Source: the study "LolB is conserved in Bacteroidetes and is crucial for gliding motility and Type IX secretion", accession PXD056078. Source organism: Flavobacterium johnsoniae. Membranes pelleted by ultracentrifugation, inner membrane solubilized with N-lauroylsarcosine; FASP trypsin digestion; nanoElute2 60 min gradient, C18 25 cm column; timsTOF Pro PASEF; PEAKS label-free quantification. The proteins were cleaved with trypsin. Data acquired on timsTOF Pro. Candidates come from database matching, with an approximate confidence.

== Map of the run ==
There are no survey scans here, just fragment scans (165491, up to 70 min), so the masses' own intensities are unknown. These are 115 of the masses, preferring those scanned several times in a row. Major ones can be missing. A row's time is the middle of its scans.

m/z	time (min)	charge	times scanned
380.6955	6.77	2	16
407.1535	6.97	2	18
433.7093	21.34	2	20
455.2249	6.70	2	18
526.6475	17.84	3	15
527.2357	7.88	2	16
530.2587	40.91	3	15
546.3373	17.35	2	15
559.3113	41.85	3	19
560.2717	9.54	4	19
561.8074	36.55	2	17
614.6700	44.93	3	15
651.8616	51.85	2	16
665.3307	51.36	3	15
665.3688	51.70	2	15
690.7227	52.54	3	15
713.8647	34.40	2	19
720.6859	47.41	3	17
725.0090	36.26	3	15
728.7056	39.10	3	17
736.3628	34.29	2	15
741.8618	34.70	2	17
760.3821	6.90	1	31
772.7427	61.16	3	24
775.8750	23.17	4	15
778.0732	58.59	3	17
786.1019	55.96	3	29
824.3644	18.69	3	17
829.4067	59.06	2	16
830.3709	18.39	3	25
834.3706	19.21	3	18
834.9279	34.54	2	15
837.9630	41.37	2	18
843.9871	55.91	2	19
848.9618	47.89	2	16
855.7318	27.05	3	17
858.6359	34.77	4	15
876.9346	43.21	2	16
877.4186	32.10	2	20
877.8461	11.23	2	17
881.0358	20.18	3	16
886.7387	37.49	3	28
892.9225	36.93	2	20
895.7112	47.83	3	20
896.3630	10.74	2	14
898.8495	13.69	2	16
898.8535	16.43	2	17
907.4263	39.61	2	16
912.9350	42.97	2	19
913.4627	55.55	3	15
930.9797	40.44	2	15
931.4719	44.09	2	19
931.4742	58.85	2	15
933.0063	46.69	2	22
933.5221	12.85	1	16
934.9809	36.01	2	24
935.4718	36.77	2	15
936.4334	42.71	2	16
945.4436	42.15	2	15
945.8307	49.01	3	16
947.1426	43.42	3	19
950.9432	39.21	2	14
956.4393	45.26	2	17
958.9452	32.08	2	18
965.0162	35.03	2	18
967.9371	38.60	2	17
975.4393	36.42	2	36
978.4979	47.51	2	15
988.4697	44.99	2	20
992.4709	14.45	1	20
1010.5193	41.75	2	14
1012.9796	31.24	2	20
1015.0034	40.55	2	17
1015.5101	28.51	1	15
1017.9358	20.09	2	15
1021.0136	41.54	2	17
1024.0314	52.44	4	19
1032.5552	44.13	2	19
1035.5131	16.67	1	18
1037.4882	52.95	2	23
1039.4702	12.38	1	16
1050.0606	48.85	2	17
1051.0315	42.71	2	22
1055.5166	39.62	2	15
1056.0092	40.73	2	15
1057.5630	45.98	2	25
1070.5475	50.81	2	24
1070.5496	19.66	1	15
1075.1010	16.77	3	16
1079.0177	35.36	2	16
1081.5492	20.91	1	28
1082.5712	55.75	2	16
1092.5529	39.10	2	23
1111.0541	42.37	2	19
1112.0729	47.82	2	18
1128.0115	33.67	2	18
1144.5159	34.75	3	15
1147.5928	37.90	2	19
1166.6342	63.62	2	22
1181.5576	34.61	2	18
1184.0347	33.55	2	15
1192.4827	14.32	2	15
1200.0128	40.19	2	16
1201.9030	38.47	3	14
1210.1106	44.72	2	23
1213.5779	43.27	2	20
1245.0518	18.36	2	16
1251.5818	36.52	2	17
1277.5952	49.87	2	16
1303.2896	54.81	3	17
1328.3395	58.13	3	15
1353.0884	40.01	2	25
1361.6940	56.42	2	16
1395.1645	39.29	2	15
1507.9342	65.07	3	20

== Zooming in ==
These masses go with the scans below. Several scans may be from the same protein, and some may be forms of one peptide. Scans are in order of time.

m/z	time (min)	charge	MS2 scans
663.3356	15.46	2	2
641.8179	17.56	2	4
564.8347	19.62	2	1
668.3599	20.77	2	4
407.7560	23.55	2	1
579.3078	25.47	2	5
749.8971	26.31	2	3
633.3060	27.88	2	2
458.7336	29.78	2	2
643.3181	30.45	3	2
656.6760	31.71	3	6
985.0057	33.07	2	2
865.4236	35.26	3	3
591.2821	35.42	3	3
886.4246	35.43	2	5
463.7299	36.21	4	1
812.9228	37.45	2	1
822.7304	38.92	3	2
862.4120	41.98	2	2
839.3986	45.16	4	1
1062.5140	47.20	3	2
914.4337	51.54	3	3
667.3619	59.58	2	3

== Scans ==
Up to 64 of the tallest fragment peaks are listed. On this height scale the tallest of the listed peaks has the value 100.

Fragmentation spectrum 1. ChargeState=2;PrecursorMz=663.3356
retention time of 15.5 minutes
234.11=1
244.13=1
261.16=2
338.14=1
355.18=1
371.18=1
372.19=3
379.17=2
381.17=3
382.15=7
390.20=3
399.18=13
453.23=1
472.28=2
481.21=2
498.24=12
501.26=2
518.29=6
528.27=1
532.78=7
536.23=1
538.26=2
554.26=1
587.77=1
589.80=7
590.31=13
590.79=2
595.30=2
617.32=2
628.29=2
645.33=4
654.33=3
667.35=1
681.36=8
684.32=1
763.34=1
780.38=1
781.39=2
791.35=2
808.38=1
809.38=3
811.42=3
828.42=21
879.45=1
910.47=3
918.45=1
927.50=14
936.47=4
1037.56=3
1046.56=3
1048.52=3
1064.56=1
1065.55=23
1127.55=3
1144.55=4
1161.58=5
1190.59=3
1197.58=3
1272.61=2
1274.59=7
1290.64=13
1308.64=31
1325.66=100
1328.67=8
Match: FNHVFYKENK, probability 99%
From: Peptidase S9, prolyl oligopeptidase active site domain protein (Fjoh_0636, A5FM97)
Explained peaks: 1325.66 p+, 828.42 y6+, 927.50 y7+, 399.18 b3+, 498.24 b4+, 681.36 y5+, 589.80 y9++, 532.78 y8++, 382.15 b3-NH3+, 518.29 y4+, 1161.58 y9-NH3+, 645.33 b5+, 936.47 b7+, 654.33 p-H2O++, 381.17 b3-H2O+, 910.47 y7-NH3+, 372.19 y3-H2O+, 390.20 y3+, 481.21 b4-NH3+, 501.26 y4-NH3+, 628.29 b5-NH3+, 791.35 b6-NH3+, 617.32 a5+, 261.16 y2+, 918.45 b7-H2O+, 244.13 y2-NH3+, 808.38 b6+, 1064.56 y8+, 371.18 a3+, 780.38 a6+

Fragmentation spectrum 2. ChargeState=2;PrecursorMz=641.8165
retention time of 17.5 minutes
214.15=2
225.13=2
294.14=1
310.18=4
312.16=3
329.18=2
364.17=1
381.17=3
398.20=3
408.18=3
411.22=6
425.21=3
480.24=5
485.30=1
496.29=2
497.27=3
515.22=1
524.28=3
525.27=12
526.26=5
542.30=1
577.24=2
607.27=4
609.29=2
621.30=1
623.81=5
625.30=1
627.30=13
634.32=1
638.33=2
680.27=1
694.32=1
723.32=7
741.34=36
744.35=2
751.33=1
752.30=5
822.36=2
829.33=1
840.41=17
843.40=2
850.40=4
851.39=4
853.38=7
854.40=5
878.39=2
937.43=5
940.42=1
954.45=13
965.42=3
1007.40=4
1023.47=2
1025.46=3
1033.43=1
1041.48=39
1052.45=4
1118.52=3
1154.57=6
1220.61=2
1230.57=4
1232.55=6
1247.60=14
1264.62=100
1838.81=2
Match: QLSNVNTDTYK, probability 99%
From: Peptidase S9, prolyl oligopeptidase active site domain protein (Fjoh_0636, A5FM97)
Explained peaks: 1041.48 y9+, 741.34 y6+, 840.41 y7+, 954.45 y8+, 627.30 y5+, 525.27 b5-NH3+, 1154.57 y10+, 411.22 y3+, 526.26 y4+, 937.43 y8-NH3+, 854.40 b8-H2O+, 310.18 y2+, 312.16 b3-NH3+, 425.21 b4-H2O+, 524.28 b5-H2O+, 1118.52 b10-H2O+, 1023.47 y9-H2O+, 329.18 b3+, 609.29 y5-H2O+, 214.15 a2+, 225.13 b2-NH3+, 638.33 b6-H2O+, 542.30 b5+

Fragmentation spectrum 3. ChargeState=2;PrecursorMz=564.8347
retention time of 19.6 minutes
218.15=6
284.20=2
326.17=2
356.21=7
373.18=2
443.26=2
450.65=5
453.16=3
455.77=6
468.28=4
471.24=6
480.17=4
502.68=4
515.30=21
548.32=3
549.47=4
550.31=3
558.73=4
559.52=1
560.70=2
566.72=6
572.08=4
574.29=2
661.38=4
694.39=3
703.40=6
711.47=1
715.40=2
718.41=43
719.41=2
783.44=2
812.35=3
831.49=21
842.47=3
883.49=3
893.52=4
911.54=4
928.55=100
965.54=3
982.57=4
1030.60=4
Match: VTPLGISKDAK, probability 99%
From: Peptidase S9, prolyl oligopeptidase active site domain protein (Fjoh_0636, A5FM97)
Explained peaks: 928.55 y9+, 718.41 y7+, 831.49 y8+, 515.30 y10++, 218.15 y2+, 455.77 y9-H2O++, 468.28 b5+, 982.57 b10+, 661.38 y6+, 893.52 b9-H2O+, 965.54 b10-NH3+, 443.26 y4-H2O+, 284.20 internal-LGI

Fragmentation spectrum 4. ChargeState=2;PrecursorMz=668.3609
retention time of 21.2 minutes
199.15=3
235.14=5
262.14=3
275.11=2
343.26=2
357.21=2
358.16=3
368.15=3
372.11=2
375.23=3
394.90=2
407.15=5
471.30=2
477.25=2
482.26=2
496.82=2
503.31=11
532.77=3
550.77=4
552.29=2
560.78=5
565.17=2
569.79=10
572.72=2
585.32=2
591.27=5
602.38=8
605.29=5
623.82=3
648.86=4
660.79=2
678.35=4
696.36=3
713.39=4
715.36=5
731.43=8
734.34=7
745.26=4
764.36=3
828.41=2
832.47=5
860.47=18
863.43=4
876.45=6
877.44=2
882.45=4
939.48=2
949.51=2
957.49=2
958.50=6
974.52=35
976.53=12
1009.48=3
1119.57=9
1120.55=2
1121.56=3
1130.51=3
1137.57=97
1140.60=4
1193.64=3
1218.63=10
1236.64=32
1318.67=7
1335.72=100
Match: VVYNEEVKIDK, probability 99%
From: Peptidase S9, prolyl oligopeptidase active site domain protein (Fjoh_0636, A5FM97)
Explained peaks: 1335.72 p+, 1137.57 y9+, 974.52 y8+, 1236.64 y10+, 860.47 y7+, 503.31 y4+, 1218.63 y10-H2O+, 1119.57 y9-H2O+, 602.38 y5+, 731.43 y6+, 734.34 b6+, 560.78 y9-NH3++, 605.29 b5+, 407.15 internal-YNE, 375.23 y3+, 262.14 y2+, 199.15 b2+, 1121.56 y9-NH3+ M+1, 358.16 internal-EEV, 957.49 y8-NH3+, 1120.55 y9-NH3+, 357.21 y3-H2O+

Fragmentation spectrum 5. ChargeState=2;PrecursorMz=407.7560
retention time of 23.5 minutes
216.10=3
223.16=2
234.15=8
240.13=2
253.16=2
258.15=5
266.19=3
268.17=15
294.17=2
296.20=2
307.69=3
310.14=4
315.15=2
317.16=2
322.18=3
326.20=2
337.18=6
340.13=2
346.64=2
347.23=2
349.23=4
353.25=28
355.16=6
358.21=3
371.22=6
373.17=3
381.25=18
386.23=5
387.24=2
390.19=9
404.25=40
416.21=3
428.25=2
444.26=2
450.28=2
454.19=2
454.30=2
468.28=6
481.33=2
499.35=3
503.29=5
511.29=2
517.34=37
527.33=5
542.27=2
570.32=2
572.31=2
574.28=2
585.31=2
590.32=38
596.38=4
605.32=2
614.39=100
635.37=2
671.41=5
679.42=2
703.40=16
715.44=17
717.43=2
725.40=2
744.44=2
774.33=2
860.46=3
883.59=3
Against scan 3, this peptide measures about 314.16 Da lighter. Recurring here: scan 3's b5+. Moved by the same mass: that scan's y6+ to 347.23 (y3+ here), y7+ to 404.25 (y4+ here), y8+ to 517.34 (y5+ here), y9+ to 614.39 (y6+ here).
Match: VTPLGISK, probability 99%
From: Peptidase S9, prolyl oligopeptidase active site domain protein (Fjoh_0636, A5FM97)
Explained peaks: 614.39 y6+, 404.25 y4+, 517.34 y5+, 381.25 internal-PLGI, 715.44 y7+, 268.17 internal-PLG, 234.15 y2+, 468.28 b5+, 596.38 y6-H2O+, 307.69 y6++, 450.28 b5-H2O+, 347.23 y3+

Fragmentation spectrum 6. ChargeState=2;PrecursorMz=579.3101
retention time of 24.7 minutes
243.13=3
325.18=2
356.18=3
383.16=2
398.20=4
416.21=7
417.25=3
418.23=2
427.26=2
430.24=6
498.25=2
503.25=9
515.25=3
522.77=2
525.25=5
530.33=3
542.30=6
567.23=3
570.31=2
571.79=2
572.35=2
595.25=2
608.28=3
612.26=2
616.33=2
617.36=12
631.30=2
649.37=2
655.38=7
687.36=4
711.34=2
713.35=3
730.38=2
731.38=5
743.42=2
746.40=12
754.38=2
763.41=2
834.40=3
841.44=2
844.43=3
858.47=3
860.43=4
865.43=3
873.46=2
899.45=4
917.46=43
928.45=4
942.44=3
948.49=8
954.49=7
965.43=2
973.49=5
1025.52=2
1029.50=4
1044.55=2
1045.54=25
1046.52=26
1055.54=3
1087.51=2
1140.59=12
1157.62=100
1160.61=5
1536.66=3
Match: LADKNISPDGK, probability 90%
From: Peptidase S9, prolyl oligopeptidase active site domain protein (Fjoh_0636, A5FM97)
Explained peaks: 1157.62 p+, 503.25 y5+, 954.49 b9+, 655.38 b6+, 416.21 y4+, 542.30 b5+, 973.49 y9+, 398.20 y4-H2O+, 858.47 y8+, 713.35 y7-NH3+, 616.33 y6+, 522.77 y10++, 730.38 y7+, 570.31 p-H2O++, 841.44 y8-NH3+

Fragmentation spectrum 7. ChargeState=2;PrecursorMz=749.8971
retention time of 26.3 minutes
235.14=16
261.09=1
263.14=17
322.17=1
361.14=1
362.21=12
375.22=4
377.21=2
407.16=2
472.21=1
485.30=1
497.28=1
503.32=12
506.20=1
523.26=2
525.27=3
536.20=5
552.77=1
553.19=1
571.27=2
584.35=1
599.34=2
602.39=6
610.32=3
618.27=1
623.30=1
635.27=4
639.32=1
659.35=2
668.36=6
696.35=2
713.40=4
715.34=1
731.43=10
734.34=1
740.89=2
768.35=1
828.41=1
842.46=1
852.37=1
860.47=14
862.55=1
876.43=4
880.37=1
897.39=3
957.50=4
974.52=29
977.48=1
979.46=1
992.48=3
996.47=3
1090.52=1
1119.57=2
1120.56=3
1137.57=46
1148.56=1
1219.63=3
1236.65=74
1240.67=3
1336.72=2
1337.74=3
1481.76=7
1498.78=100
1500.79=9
Relative to scan 4, the neutral mass is about 163.07 Da heavier. Recurring here: scan 4's y3+, y4+, y5+, y6+, y7+, y8+, y9+ and y10+. Shifted by that mass: scan 4's b5+ to 768.35 (b6+ here).
Match: YVVYNEEVKIDK, probability 99%
From: Peptidase S9, prolyl oligopeptidase active site domain protein (Fjoh_0636, A5FM97)
Explained peaks: 1498.78 p+, 1236.65 y10+, 1137.57 y9+, 974.52 y8+, 263.14 b2+, 235.14 a2+, 860.47 y7+, 503.32 y4+, 362.21 b3+, 731.43 y6+, 602.39 y5+, 668.36 y11++, 536.20 internal-YNEE, 957.50 y8-NH3+, 375.22 y3+, 610.32 b10-H2O++, 1120.56 y9-NH3+, 996.47 b8+, 525.27 b4+, 897.39 b7+, 1219.63 b10-H2O+, 740.89 p-H2O++, 1119.57 y9-H2O+, 407.16 internal-YNE, 659.35 y11-H2O++, 880.37 b7-NH3+, 639.32 b5+, 497.28 a4+, 768.35 b6+, 842.46 y7-H2O+

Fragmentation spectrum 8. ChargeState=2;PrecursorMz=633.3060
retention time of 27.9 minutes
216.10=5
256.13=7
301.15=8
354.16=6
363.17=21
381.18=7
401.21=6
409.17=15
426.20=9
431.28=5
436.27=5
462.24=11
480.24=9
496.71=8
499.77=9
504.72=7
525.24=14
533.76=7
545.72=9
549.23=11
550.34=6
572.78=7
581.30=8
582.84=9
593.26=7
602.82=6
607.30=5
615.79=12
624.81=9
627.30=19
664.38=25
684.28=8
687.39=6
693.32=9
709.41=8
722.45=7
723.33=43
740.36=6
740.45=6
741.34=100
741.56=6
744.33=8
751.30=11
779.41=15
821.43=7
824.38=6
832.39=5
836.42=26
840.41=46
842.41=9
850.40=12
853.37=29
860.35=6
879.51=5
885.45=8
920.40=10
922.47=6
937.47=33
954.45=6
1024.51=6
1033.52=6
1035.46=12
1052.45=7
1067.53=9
Compared with scan 2, this peptide measures about 17.02 Da lighter. Recurring here: that scan's y5+, y6+, y7+ and y8+.
Match: (pyro)-QLSNVNTDTYK, probability 99%
From: Peptidase S9, prolyl oligopeptidase active site domain protein (Fjoh_0636, A5FM97)
Explained peaks: 741.34 y6+, 840.41 y7+, 723.33 b7-NH3+, 627.30 y5+, 409.17 b4-NH3+, 426.20 b4+, 301.15 internal-SNV, 954.45 y8+, 740.36 b7+

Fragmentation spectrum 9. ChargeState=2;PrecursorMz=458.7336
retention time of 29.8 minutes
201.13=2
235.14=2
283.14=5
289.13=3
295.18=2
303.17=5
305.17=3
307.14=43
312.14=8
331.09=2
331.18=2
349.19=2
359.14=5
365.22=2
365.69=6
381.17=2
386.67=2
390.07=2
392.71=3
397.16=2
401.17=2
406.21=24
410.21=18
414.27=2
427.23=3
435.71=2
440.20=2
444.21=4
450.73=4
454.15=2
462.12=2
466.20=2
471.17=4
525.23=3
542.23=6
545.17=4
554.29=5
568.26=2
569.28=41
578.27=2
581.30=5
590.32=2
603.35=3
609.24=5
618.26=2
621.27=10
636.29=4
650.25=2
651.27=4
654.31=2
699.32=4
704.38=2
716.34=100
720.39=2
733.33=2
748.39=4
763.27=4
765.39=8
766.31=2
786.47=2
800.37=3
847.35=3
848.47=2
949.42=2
Match: SIFYVC(cam)K, probability 99%
From: Peptidase S9, prolyl oligopeptidase active site domain protein (Fjoh_0636, A5FM97)
Explained peaks: 716.34 y5+, 307.14 y2+, 569.28 y4+, 406.21 y3+, 410.21 internal-FYV, 699.32 y5-NH3+, 289.13 y2-H2O+, 201.13 b2+

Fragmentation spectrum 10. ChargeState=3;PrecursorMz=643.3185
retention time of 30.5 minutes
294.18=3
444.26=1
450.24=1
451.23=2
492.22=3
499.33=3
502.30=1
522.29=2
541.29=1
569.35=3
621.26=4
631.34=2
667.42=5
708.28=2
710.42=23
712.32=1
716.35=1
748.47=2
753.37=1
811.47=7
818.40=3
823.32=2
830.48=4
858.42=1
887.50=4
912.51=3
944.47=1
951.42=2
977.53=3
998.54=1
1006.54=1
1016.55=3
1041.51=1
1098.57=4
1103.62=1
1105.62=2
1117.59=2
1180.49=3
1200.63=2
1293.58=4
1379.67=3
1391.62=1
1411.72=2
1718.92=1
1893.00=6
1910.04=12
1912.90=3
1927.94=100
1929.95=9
Match: RDGYESDKNDIIVEFK, probability 90%
From: Peptidase S9, prolyl oligopeptidase active site domain protein (Fjoh_0636, A5FM97)
Explained peaks: 1927.94 p+, 1293.58 b11+, 621.26 b5+, 1180.49 b10+, 294.18 y2+, 977.53 y8+, 492.22 b4+, 823.32 b7+, 748.47 y6+, 1105.62 y9+, 708.28 b6+, 951.42 b8+, 522.29 y4+, 753.37 b13++
Probable co-eluting peptide: KQPITVYGETTPNPAALK (3+), giving 667.42 b6+, 710.42 y7+, 811.47 y8+, 830.48 b7+, 887.50 b8+, 912.51 y9+, 1098.57 y11+, 1117.59 b10+

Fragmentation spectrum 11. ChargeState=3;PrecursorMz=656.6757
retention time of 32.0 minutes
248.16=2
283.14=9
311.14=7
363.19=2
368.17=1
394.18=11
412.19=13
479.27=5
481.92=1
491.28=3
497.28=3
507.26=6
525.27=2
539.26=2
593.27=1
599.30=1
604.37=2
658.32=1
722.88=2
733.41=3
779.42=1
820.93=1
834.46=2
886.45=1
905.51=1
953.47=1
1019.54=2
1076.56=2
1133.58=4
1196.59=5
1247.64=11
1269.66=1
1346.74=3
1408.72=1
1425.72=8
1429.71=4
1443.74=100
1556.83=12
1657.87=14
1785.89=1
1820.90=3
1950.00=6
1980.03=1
Match: FYTIPVNGGNATEIKDTK, probability 99%
From: Peptidase S9, prolyl oligopeptidase active site domain protein (Fjoh_0636, A5FM97)
Explained peaks: 1443.74 y14+, 1657.87 y16+, 412.19 b3+, 1556.83 y15+, 1247.64 y12+, 394.18 b3-H2O+, 283.14 a2+, 1425.72 y14-H2O+, 311.14 b2+, 507.26 b4-H2O+, 1133.58 y11+, 491.28 y4+, 497.28 a4+, 733.41 y6+, 363.19 y3+, 1019.54 y9+, 248.16 y2+, 1076.56 y10+, 834.46 y7+, 525.27 b4+, 604.37 y5+, 820.93 y16-NH3++, 905.51 y8+

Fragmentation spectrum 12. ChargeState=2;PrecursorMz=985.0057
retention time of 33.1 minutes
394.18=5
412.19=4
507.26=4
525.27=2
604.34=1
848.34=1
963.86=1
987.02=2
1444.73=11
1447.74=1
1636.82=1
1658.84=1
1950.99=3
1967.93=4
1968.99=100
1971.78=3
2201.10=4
Match: FYTIPVN(deam)GGNATEIKDTK, probability 40%; FYTIPVNGGN(deam)ATEIKDTK, probability 15%
Positional isomers that this scan does not fully resolve.
From: Peptidase S9, prolyl oligopeptidase active site domain protein (Fjoh_0636, A5FM97), if the peptide is right
Explained peaks (top candidate): 1968.99 p+, 1444.73 y14+, 394.18 b3-H2O+, 507.26 b4-H2O+, 412.19 b3+, 525.27 b4+, 1658.84 y16+

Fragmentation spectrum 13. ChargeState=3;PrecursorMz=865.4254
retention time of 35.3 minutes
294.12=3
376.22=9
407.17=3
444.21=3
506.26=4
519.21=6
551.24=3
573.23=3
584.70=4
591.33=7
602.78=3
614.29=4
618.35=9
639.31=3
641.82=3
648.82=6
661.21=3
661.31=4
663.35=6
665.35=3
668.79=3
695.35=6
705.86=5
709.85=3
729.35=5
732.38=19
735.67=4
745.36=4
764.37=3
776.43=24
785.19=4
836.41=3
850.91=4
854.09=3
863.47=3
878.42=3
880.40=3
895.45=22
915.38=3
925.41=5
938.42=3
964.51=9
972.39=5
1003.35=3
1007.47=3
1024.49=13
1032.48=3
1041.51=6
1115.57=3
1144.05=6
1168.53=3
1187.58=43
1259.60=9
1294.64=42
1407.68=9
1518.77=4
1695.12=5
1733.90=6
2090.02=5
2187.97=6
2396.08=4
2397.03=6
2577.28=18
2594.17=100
Match: KAGTAYAISTNTDIYEYNLETQK, probability 99%
From: Peptidase S9, prolyl oligopeptidase active site domain protein (Fjoh_0636, A5FM97)
Explained peaks: 1187.58 y9+, 1294.64 b13+, 776.43 b8+, 895.45 y7+, 732.38 y6+, 1024.49 y8+, 964.51 b10+, 1407.68 b14+, 618.35 y5+, 376.22 y3+, 695.35 b14-H2O++, 663.35 b7+, 2090.02 b19+, 878.42 y7-NH3+, 1007.47 y8-NH3+, 863.47 b9+, 639.31 b13-NH3++, 641.82 y10-H2O++

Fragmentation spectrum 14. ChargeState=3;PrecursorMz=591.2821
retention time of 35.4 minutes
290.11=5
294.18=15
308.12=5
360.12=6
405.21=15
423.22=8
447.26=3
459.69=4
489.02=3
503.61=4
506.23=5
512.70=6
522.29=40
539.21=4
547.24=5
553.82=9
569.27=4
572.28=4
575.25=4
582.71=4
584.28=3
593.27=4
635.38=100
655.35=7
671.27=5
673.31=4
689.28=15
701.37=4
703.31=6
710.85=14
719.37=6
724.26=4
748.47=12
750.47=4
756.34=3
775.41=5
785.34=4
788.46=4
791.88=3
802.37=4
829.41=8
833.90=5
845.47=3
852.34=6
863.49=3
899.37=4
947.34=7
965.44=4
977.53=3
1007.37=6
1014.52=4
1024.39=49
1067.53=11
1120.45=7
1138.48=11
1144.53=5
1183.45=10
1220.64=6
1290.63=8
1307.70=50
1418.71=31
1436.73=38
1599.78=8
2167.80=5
Relative to scan 10, this peptide measures about 156.11 Da lighter. The peaks in common include that scan's y2+, y4+, y6+ and y8+. Shifted by that mass: that scan's b10+ to 1024.39 (b9+ here).
Match: DGYESDKNDIIVEFK, probability 99%
From: Peptidase S9, prolyl oligopeptidase active site domain protein (Fjoh_0636, A5FM97)
Explained peaks: 635.38 y5+, 1307.70 y11+, 1024.39 b9+, 522.29 y4+, 1436.73 y12+, 1418.71 y12-H2O+, 294.18 y2+, 405.21 y3-H2O+, 748.47 y6+, 1599.78 y13+, 423.22 y3+, 1120.45 b10-NH3+, 1007.37 b9-NH3+, 512.70 b9++, 1220.64 y10+, 308.12 a3+, 791.88 y13-NH3++, 977.53 y8+, 845.47 y7-H2O+, 863.49 y7+

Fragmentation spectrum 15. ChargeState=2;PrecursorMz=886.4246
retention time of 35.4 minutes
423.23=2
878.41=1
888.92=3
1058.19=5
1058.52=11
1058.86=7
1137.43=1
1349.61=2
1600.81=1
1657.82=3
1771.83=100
Match: DGYESDKNDIIVEFK, probability 60%
From: Peptidase S9, prolyl oligopeptidase active site domain protein (Fjoh_0636, A5FM97), if the peptide is right
Explained peaks: 1771.83 p+, 1349.61 b12+, 423.23 y3+

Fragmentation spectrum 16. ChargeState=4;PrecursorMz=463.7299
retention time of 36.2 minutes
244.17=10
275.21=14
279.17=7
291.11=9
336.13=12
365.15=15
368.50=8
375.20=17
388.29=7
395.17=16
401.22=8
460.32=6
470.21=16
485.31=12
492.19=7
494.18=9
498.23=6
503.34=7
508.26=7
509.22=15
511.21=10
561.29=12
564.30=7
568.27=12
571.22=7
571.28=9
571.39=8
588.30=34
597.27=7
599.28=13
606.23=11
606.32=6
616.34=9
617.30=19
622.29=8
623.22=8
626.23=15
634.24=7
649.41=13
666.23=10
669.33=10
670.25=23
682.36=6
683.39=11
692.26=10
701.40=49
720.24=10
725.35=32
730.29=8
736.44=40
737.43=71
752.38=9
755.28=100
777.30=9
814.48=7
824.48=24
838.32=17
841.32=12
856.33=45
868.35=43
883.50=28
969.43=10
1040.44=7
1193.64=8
Match: TDMNHAGEIFSFNLKK, probability 90%
From: Peptidase S9, prolyl oligopeptidase active site domain protein (Fjoh_0636, A5FM97)
Explained peaks: 856.33 b8+, 736.44 y6+, 883.50 y7+, 670.25 b6+, 375.20 internal-FNL, 838.32 b8-H2O+, 395.17 internal-HAGE, 275.21 y2+, 649.41 y5+, 485.31 y4-NH3+, 291.11 b5-H2O++, 388.29 y3+

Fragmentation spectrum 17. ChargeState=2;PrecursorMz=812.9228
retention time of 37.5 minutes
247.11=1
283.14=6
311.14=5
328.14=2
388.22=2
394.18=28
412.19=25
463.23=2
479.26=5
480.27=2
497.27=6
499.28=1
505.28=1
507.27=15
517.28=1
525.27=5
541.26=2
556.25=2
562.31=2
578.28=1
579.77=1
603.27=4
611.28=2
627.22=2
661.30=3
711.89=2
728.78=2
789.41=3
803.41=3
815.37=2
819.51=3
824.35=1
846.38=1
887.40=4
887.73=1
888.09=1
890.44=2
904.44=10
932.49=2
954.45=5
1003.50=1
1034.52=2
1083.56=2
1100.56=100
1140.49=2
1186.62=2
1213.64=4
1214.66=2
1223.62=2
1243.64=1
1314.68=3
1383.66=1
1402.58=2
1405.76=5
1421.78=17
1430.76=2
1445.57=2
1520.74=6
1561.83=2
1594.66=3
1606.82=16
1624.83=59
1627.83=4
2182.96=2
Compared with scan 11, the neutral mass is about 343.17 Da lighter. Recurring here: that scan's b2+, b3+ and b4+. Shifted by that mass: scan 11's y14+ to 1100.56 (y11+ here), y15+ to 1213.64 (y12+ here), y16+ to 1314.68 (y13+ here).
Match: FYTIPVN(deam)GGNATEIK, probability 80%
From: Peptidase S9, prolyl oligopeptidase active site domain protein (Fjoh_0636, A5FM97), if the peptide is right
Explained peaks: 1100.56 y11+, 1624.83 p+, 394.18 b3-H2O+, 412.19 b3+, 507.27 b4-H2O+, 904.44 y9+, 283.14 a2+, 497.27 a4+, 311.14 b2+, 525.27 b4+, 1213.64 y12+, 1314.68 y13+, 789.41 y8+, 1003.50 y10+

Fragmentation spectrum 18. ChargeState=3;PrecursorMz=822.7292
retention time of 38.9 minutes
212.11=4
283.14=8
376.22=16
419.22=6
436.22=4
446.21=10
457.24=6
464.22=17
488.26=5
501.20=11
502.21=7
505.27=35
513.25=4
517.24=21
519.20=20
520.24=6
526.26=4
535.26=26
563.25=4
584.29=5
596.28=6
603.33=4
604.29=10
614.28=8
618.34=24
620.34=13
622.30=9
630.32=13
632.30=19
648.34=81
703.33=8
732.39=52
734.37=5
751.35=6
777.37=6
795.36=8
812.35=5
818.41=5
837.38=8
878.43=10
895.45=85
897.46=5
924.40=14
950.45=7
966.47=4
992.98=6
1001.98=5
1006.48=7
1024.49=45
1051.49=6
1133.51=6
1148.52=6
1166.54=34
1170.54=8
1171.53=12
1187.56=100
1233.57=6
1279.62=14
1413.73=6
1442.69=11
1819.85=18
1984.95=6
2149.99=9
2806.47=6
Compared with scan 13, the neutral mass is about 128.09 Da lighter. The peaks in common include scan 13's y3+, y5+, y6+, y7+, y8+ and y9+. Moved by the same mass: scan 13's b7+ to 535.26 (b6+ here), b8+ to 648.34 (b7+ here), b13+ to 1166.54 (b12+ here), b14+ to 1279.62 (b13+ here).
Match: AGTAYAISTNTDIYEYNLETQK, probability 99%
From: Peptidase S9, prolyl oligopeptidase active site domain protein (Fjoh_0636, A5FM97)
Explained peaks: 1187.56 y9+, 895.45 y7+, 648.34 b7+, 732.39 y6+, 1024.49 y8+, 505.27 y4+, 1166.54 b12+, 535.26 b6+, 618.34 y5+, 517.24 b6-H2O+, 464.22 b5+, 376.22 y3+, 1279.62 b13+, 620.34 a7+, 630.32 b7-H2O+, 1442.69 b14+, 446.21 b5-H2O+, 878.43 y7-NH3+, 1170.54 y9-NH3+, 283.14 b4-H2O+, 1006.48 y8-H2O+, 950.45 b10+, 1148.52 b12-H2O+, 1051.49 b11+, 1984.95 y17-H2O+, 992.98 y17-H2O++, 818.41 b9-H2O+, 1001.98 y17++, 212.11 b3-H2O+, 966.47 y16++, 436.22 a5+

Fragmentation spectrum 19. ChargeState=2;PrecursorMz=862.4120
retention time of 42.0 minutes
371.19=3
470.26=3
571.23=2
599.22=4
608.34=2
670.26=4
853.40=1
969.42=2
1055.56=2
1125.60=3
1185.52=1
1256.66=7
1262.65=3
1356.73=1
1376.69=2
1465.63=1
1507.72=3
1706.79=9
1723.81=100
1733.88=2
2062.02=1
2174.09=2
Match: TDMNHAGEIFSFNLK, probability 99%
From: Peptidase S9, prolyl oligopeptidase active site domain protein (Fjoh_0636, A5FM97)
Explained peaks: 1723.81 p+, 670.26 b6+, 599.22 b5+, 1507.72 y13+, 1262.65 y11+, 1125.60 y10+, 1376.69 y12+, 571.23 a5+, 608.34 y5+, 969.42 b9+, 1185.52 b11-H2O+, 853.40 p-H2O++

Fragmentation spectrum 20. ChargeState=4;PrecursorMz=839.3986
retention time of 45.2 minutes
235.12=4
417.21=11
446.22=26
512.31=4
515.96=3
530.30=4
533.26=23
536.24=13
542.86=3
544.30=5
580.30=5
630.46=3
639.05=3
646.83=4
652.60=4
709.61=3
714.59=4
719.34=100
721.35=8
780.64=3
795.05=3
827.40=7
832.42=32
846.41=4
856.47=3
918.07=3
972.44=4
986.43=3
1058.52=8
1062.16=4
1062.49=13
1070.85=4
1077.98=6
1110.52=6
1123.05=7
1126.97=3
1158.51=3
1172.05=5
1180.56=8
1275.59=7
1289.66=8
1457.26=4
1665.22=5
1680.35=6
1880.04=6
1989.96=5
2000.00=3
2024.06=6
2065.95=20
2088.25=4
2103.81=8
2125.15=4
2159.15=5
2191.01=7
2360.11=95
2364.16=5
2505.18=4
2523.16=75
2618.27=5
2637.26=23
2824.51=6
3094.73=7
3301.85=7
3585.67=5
Match: GIDILKGENFDSPQKPFGGDEDYIWSPDSK, probability 90%
From: Peptidase S9, prolyl oligopeptidase active site domain protein (Fjoh_0636, A5FM97)
Explained peaks: 719.34 y6+, 2360.11 b22+, 2523.16 b23+, 832.42 y7+, 446.22 y4+, 533.26 y5+, 2065.95 y18+, 1062.49 y28+++ M+1, 1058.52 b20++, 1180.56 b22++, 1289.66 b12+, 1123.05 b21++, 1110.52 y9+, 544.30 b10++, 2618.27 b24-H2O+, 1172.05 b22-NH3++, 512.31 b5+, 1062.16 y28+++, 2505.18 b23-H2O+

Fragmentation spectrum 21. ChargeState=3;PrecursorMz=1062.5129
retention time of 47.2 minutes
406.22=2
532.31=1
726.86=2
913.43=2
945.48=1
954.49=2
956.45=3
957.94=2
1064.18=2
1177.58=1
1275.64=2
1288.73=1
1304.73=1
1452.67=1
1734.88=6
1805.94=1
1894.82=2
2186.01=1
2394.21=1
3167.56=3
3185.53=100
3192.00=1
Match: TTNKTDGNLGYDTAPQFSPTGNLSWLQMK, probability 60%
From: Peptidase S9, prolyl oligopeptidase active site domain protein (Fjoh_0636, A5FM97), if the peptide is right
Explained peaks: 956.45 b18++, 1894.82 b18-NH3+, 406.22 y3+, 945.48 b9+, 1452.67 b14+, 1177.58 y21++

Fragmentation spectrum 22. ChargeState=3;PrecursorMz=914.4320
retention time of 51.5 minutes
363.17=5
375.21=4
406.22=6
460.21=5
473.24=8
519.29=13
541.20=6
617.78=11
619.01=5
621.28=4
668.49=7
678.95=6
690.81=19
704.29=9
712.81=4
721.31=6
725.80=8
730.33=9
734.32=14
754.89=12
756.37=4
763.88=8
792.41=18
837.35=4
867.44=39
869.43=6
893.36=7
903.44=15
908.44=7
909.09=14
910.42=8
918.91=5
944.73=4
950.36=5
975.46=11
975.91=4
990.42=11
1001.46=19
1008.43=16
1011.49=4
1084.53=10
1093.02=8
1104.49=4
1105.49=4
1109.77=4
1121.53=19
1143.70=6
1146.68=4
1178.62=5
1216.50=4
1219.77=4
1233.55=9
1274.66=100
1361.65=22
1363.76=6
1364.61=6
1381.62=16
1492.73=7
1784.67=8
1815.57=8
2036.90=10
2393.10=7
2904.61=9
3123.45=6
Match: TDGNLGYDTAPQFSPTGNLSWLQMK, probability 90%
From: Peptidase S9, prolyl oligopeptidase active site domain protein (Fjoh_0636, A5FM97)
Explained peaks: 1274.66 y11+, 867.44 y15++, 792.41 y6+, 1008.43 b10+, 519.29 y4+, 754.89 y13++, 990.42 b10-H2O+, 2036.90 b20+, 704.29 b7-NH3+, 1233.55 b12+, 908.44 p-H2O+++, 721.31 b7+, 406.22 y3+, 363.17 internal-QFS, 1105.49 b11+, 1216.50 b12-NH3+

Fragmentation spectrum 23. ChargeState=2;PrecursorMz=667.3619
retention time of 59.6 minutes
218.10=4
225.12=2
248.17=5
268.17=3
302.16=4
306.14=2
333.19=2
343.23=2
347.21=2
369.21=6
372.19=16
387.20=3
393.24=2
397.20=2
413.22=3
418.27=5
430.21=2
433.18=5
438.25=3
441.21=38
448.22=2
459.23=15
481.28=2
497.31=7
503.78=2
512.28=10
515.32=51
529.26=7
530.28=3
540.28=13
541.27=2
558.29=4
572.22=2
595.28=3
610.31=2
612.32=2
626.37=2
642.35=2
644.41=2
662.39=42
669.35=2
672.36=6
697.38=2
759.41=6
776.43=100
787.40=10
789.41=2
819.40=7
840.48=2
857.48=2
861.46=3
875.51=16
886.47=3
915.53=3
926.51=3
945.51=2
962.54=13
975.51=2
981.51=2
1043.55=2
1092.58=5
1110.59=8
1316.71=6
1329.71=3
Match: (pyro)-QLFSVNFPGLTK, probability 99%
From: Peptidase S9, prolyl oligopeptidase active site domain protein (Fjoh_0636, A5FM97)
Explained peaks: 776.43 y7+, 515.32 y5+, 662.39 y6+, 441.21 b4-H2O+, 372.19 b3+, 875.51 y8+, 459.23 b4+, 540.28 b5-H2O+, 962.54 y9+, 497.31 y5-H2O+, 819.40 b7+, 369.21 internal-PGLT, 759.41 y7-NH3+, 418.27 y4+, 1092.58 y10-NH3+, 558.29 b5+, 438.25 y8++, 268.17 internal-PGL, 541.27 b5-NH3+, 945.51 y9-NH3+, 448.22 internal-FSVN, 225.12 b2+, 857.48 y8-H2O+

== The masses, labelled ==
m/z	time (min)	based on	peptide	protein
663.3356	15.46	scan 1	FNHVFYKENK	Peptidase S9, prolyl oligopeptidase active site domain protein (A5FM97)
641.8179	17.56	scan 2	QLSNVNTDTYK	Peptidase S9, prolyl oligopeptidase active site domain protein (A5FM97)
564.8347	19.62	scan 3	VTPLGISKDAK	Peptidase S9, prolyl oligopeptidase active site domain protein (A5FM97)
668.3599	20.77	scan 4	VVYNEEVKIDK	Peptidase S9, prolyl oligopeptidase active site domain protein (A5FM97)
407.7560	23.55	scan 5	VTPLGISK	Peptidase S9, prolyl oligopeptidase active site domain protein (A5FM97)
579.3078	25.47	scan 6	LADKNISPDGK	Peptidase S9, prolyl oligopeptidase active site domain protein (A5FM97)
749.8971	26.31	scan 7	YVVYNEEVKIDK	Peptidase S9, prolyl oligopeptidase active site domain protein (A5FM97)
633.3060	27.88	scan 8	(pyro)-QLSNVNTDTYK	Peptidase S9, prolyl oligopeptidase active site domain protein (A5FM97)
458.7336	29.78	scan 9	SIFYVC(cam)K	Peptidase S9, prolyl oligopeptidase active site domain protein (A5FM97)
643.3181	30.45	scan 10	RDGYESDKNDIIVEFK	Peptidase S9, prolyl oligopeptidase active site domain protein (A5FM97)
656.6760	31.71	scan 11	FYTIPVNGGNATEIKDTK	Peptidase S9, prolyl oligopeptidase active site domain protein (A5FM97)
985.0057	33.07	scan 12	FYTIPVN(deam)GGNATEIKDTK (only a guess)	Peptidase S9, prolyl oligopeptidase active site domain protein (A5FM97), if the peptide is right
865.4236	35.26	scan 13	KAGTAYAISTNTDIYEYNLETQK	Peptidase S9, prolyl oligopeptidase active site domain protein (A5FM97)
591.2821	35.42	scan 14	DGYESDKNDIIVEFK	Peptidase S9, prolyl oligopeptidase active site domain protein (A5FM97)
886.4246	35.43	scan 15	DGYESDKNDIIVEFK (uncertain)	Peptidase S9, prolyl oligopeptidase active site domain protein (A5FM97), if the peptide is right
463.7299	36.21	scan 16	TDMNHAGEIFSFNLKK	Peptidase S9, prolyl oligopeptidase active site domain protein (A5FM97)
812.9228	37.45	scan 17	FYTIPVN(deam)GGNATEIK (uncertain)	Peptidase S9, prolyl oligopeptidase active site domain protein (A5FM97), if the peptide is right
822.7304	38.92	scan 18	AGTAYAISTNTDIYEYNLETQK	Peptidase S9, prolyl oligopeptidase active site domain protein (A5FM97)
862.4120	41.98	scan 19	TDMNHAGEIFSFNLK	Peptidase S9, prolyl oligopeptidase active site domain protein (A5FM97)
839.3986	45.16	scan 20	GIDILKGENFDSPQKPFGGDEDYIWSPDSK	Peptidase S9, prolyl oligopeptidase active site domain protein (A5FM97)
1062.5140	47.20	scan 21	TTNKTDGNLGYDTAPQFSPTGNLSWLQMK (uncertain)	Peptidase S9, prolyl oligopeptidase active site domain protein (A5FM97), if the peptide is right
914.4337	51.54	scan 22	TDGNLGYDTAPQFSPTGNLSWLQMK	Peptidase S9, prolyl oligopeptidase active site domain protein (A5FM97)
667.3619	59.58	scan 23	(pyro)-QLFSVNFPGLTK	Peptidase S9, prolyl oligopeptidase active site domain protein (A5FM97)

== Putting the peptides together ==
- Scans 1, 2, 3, 4, 5, 6, 7, 8, 9, 10, 11, 13, 14, 16, 18, 19, 20, 22 and 23: 18 peptides of Peptidase S9, prolyl oligopeptidase active site domain protein (Fjoh_0636, A5FM97). These scans cover residues 33-43, 63-80, 83-105, 139-148, 153-189, 191-213, 218-258, 295-306, 337-352 and 357-367 of its 633 residues. Scans 12, 15, 17 and 21 may belong here too.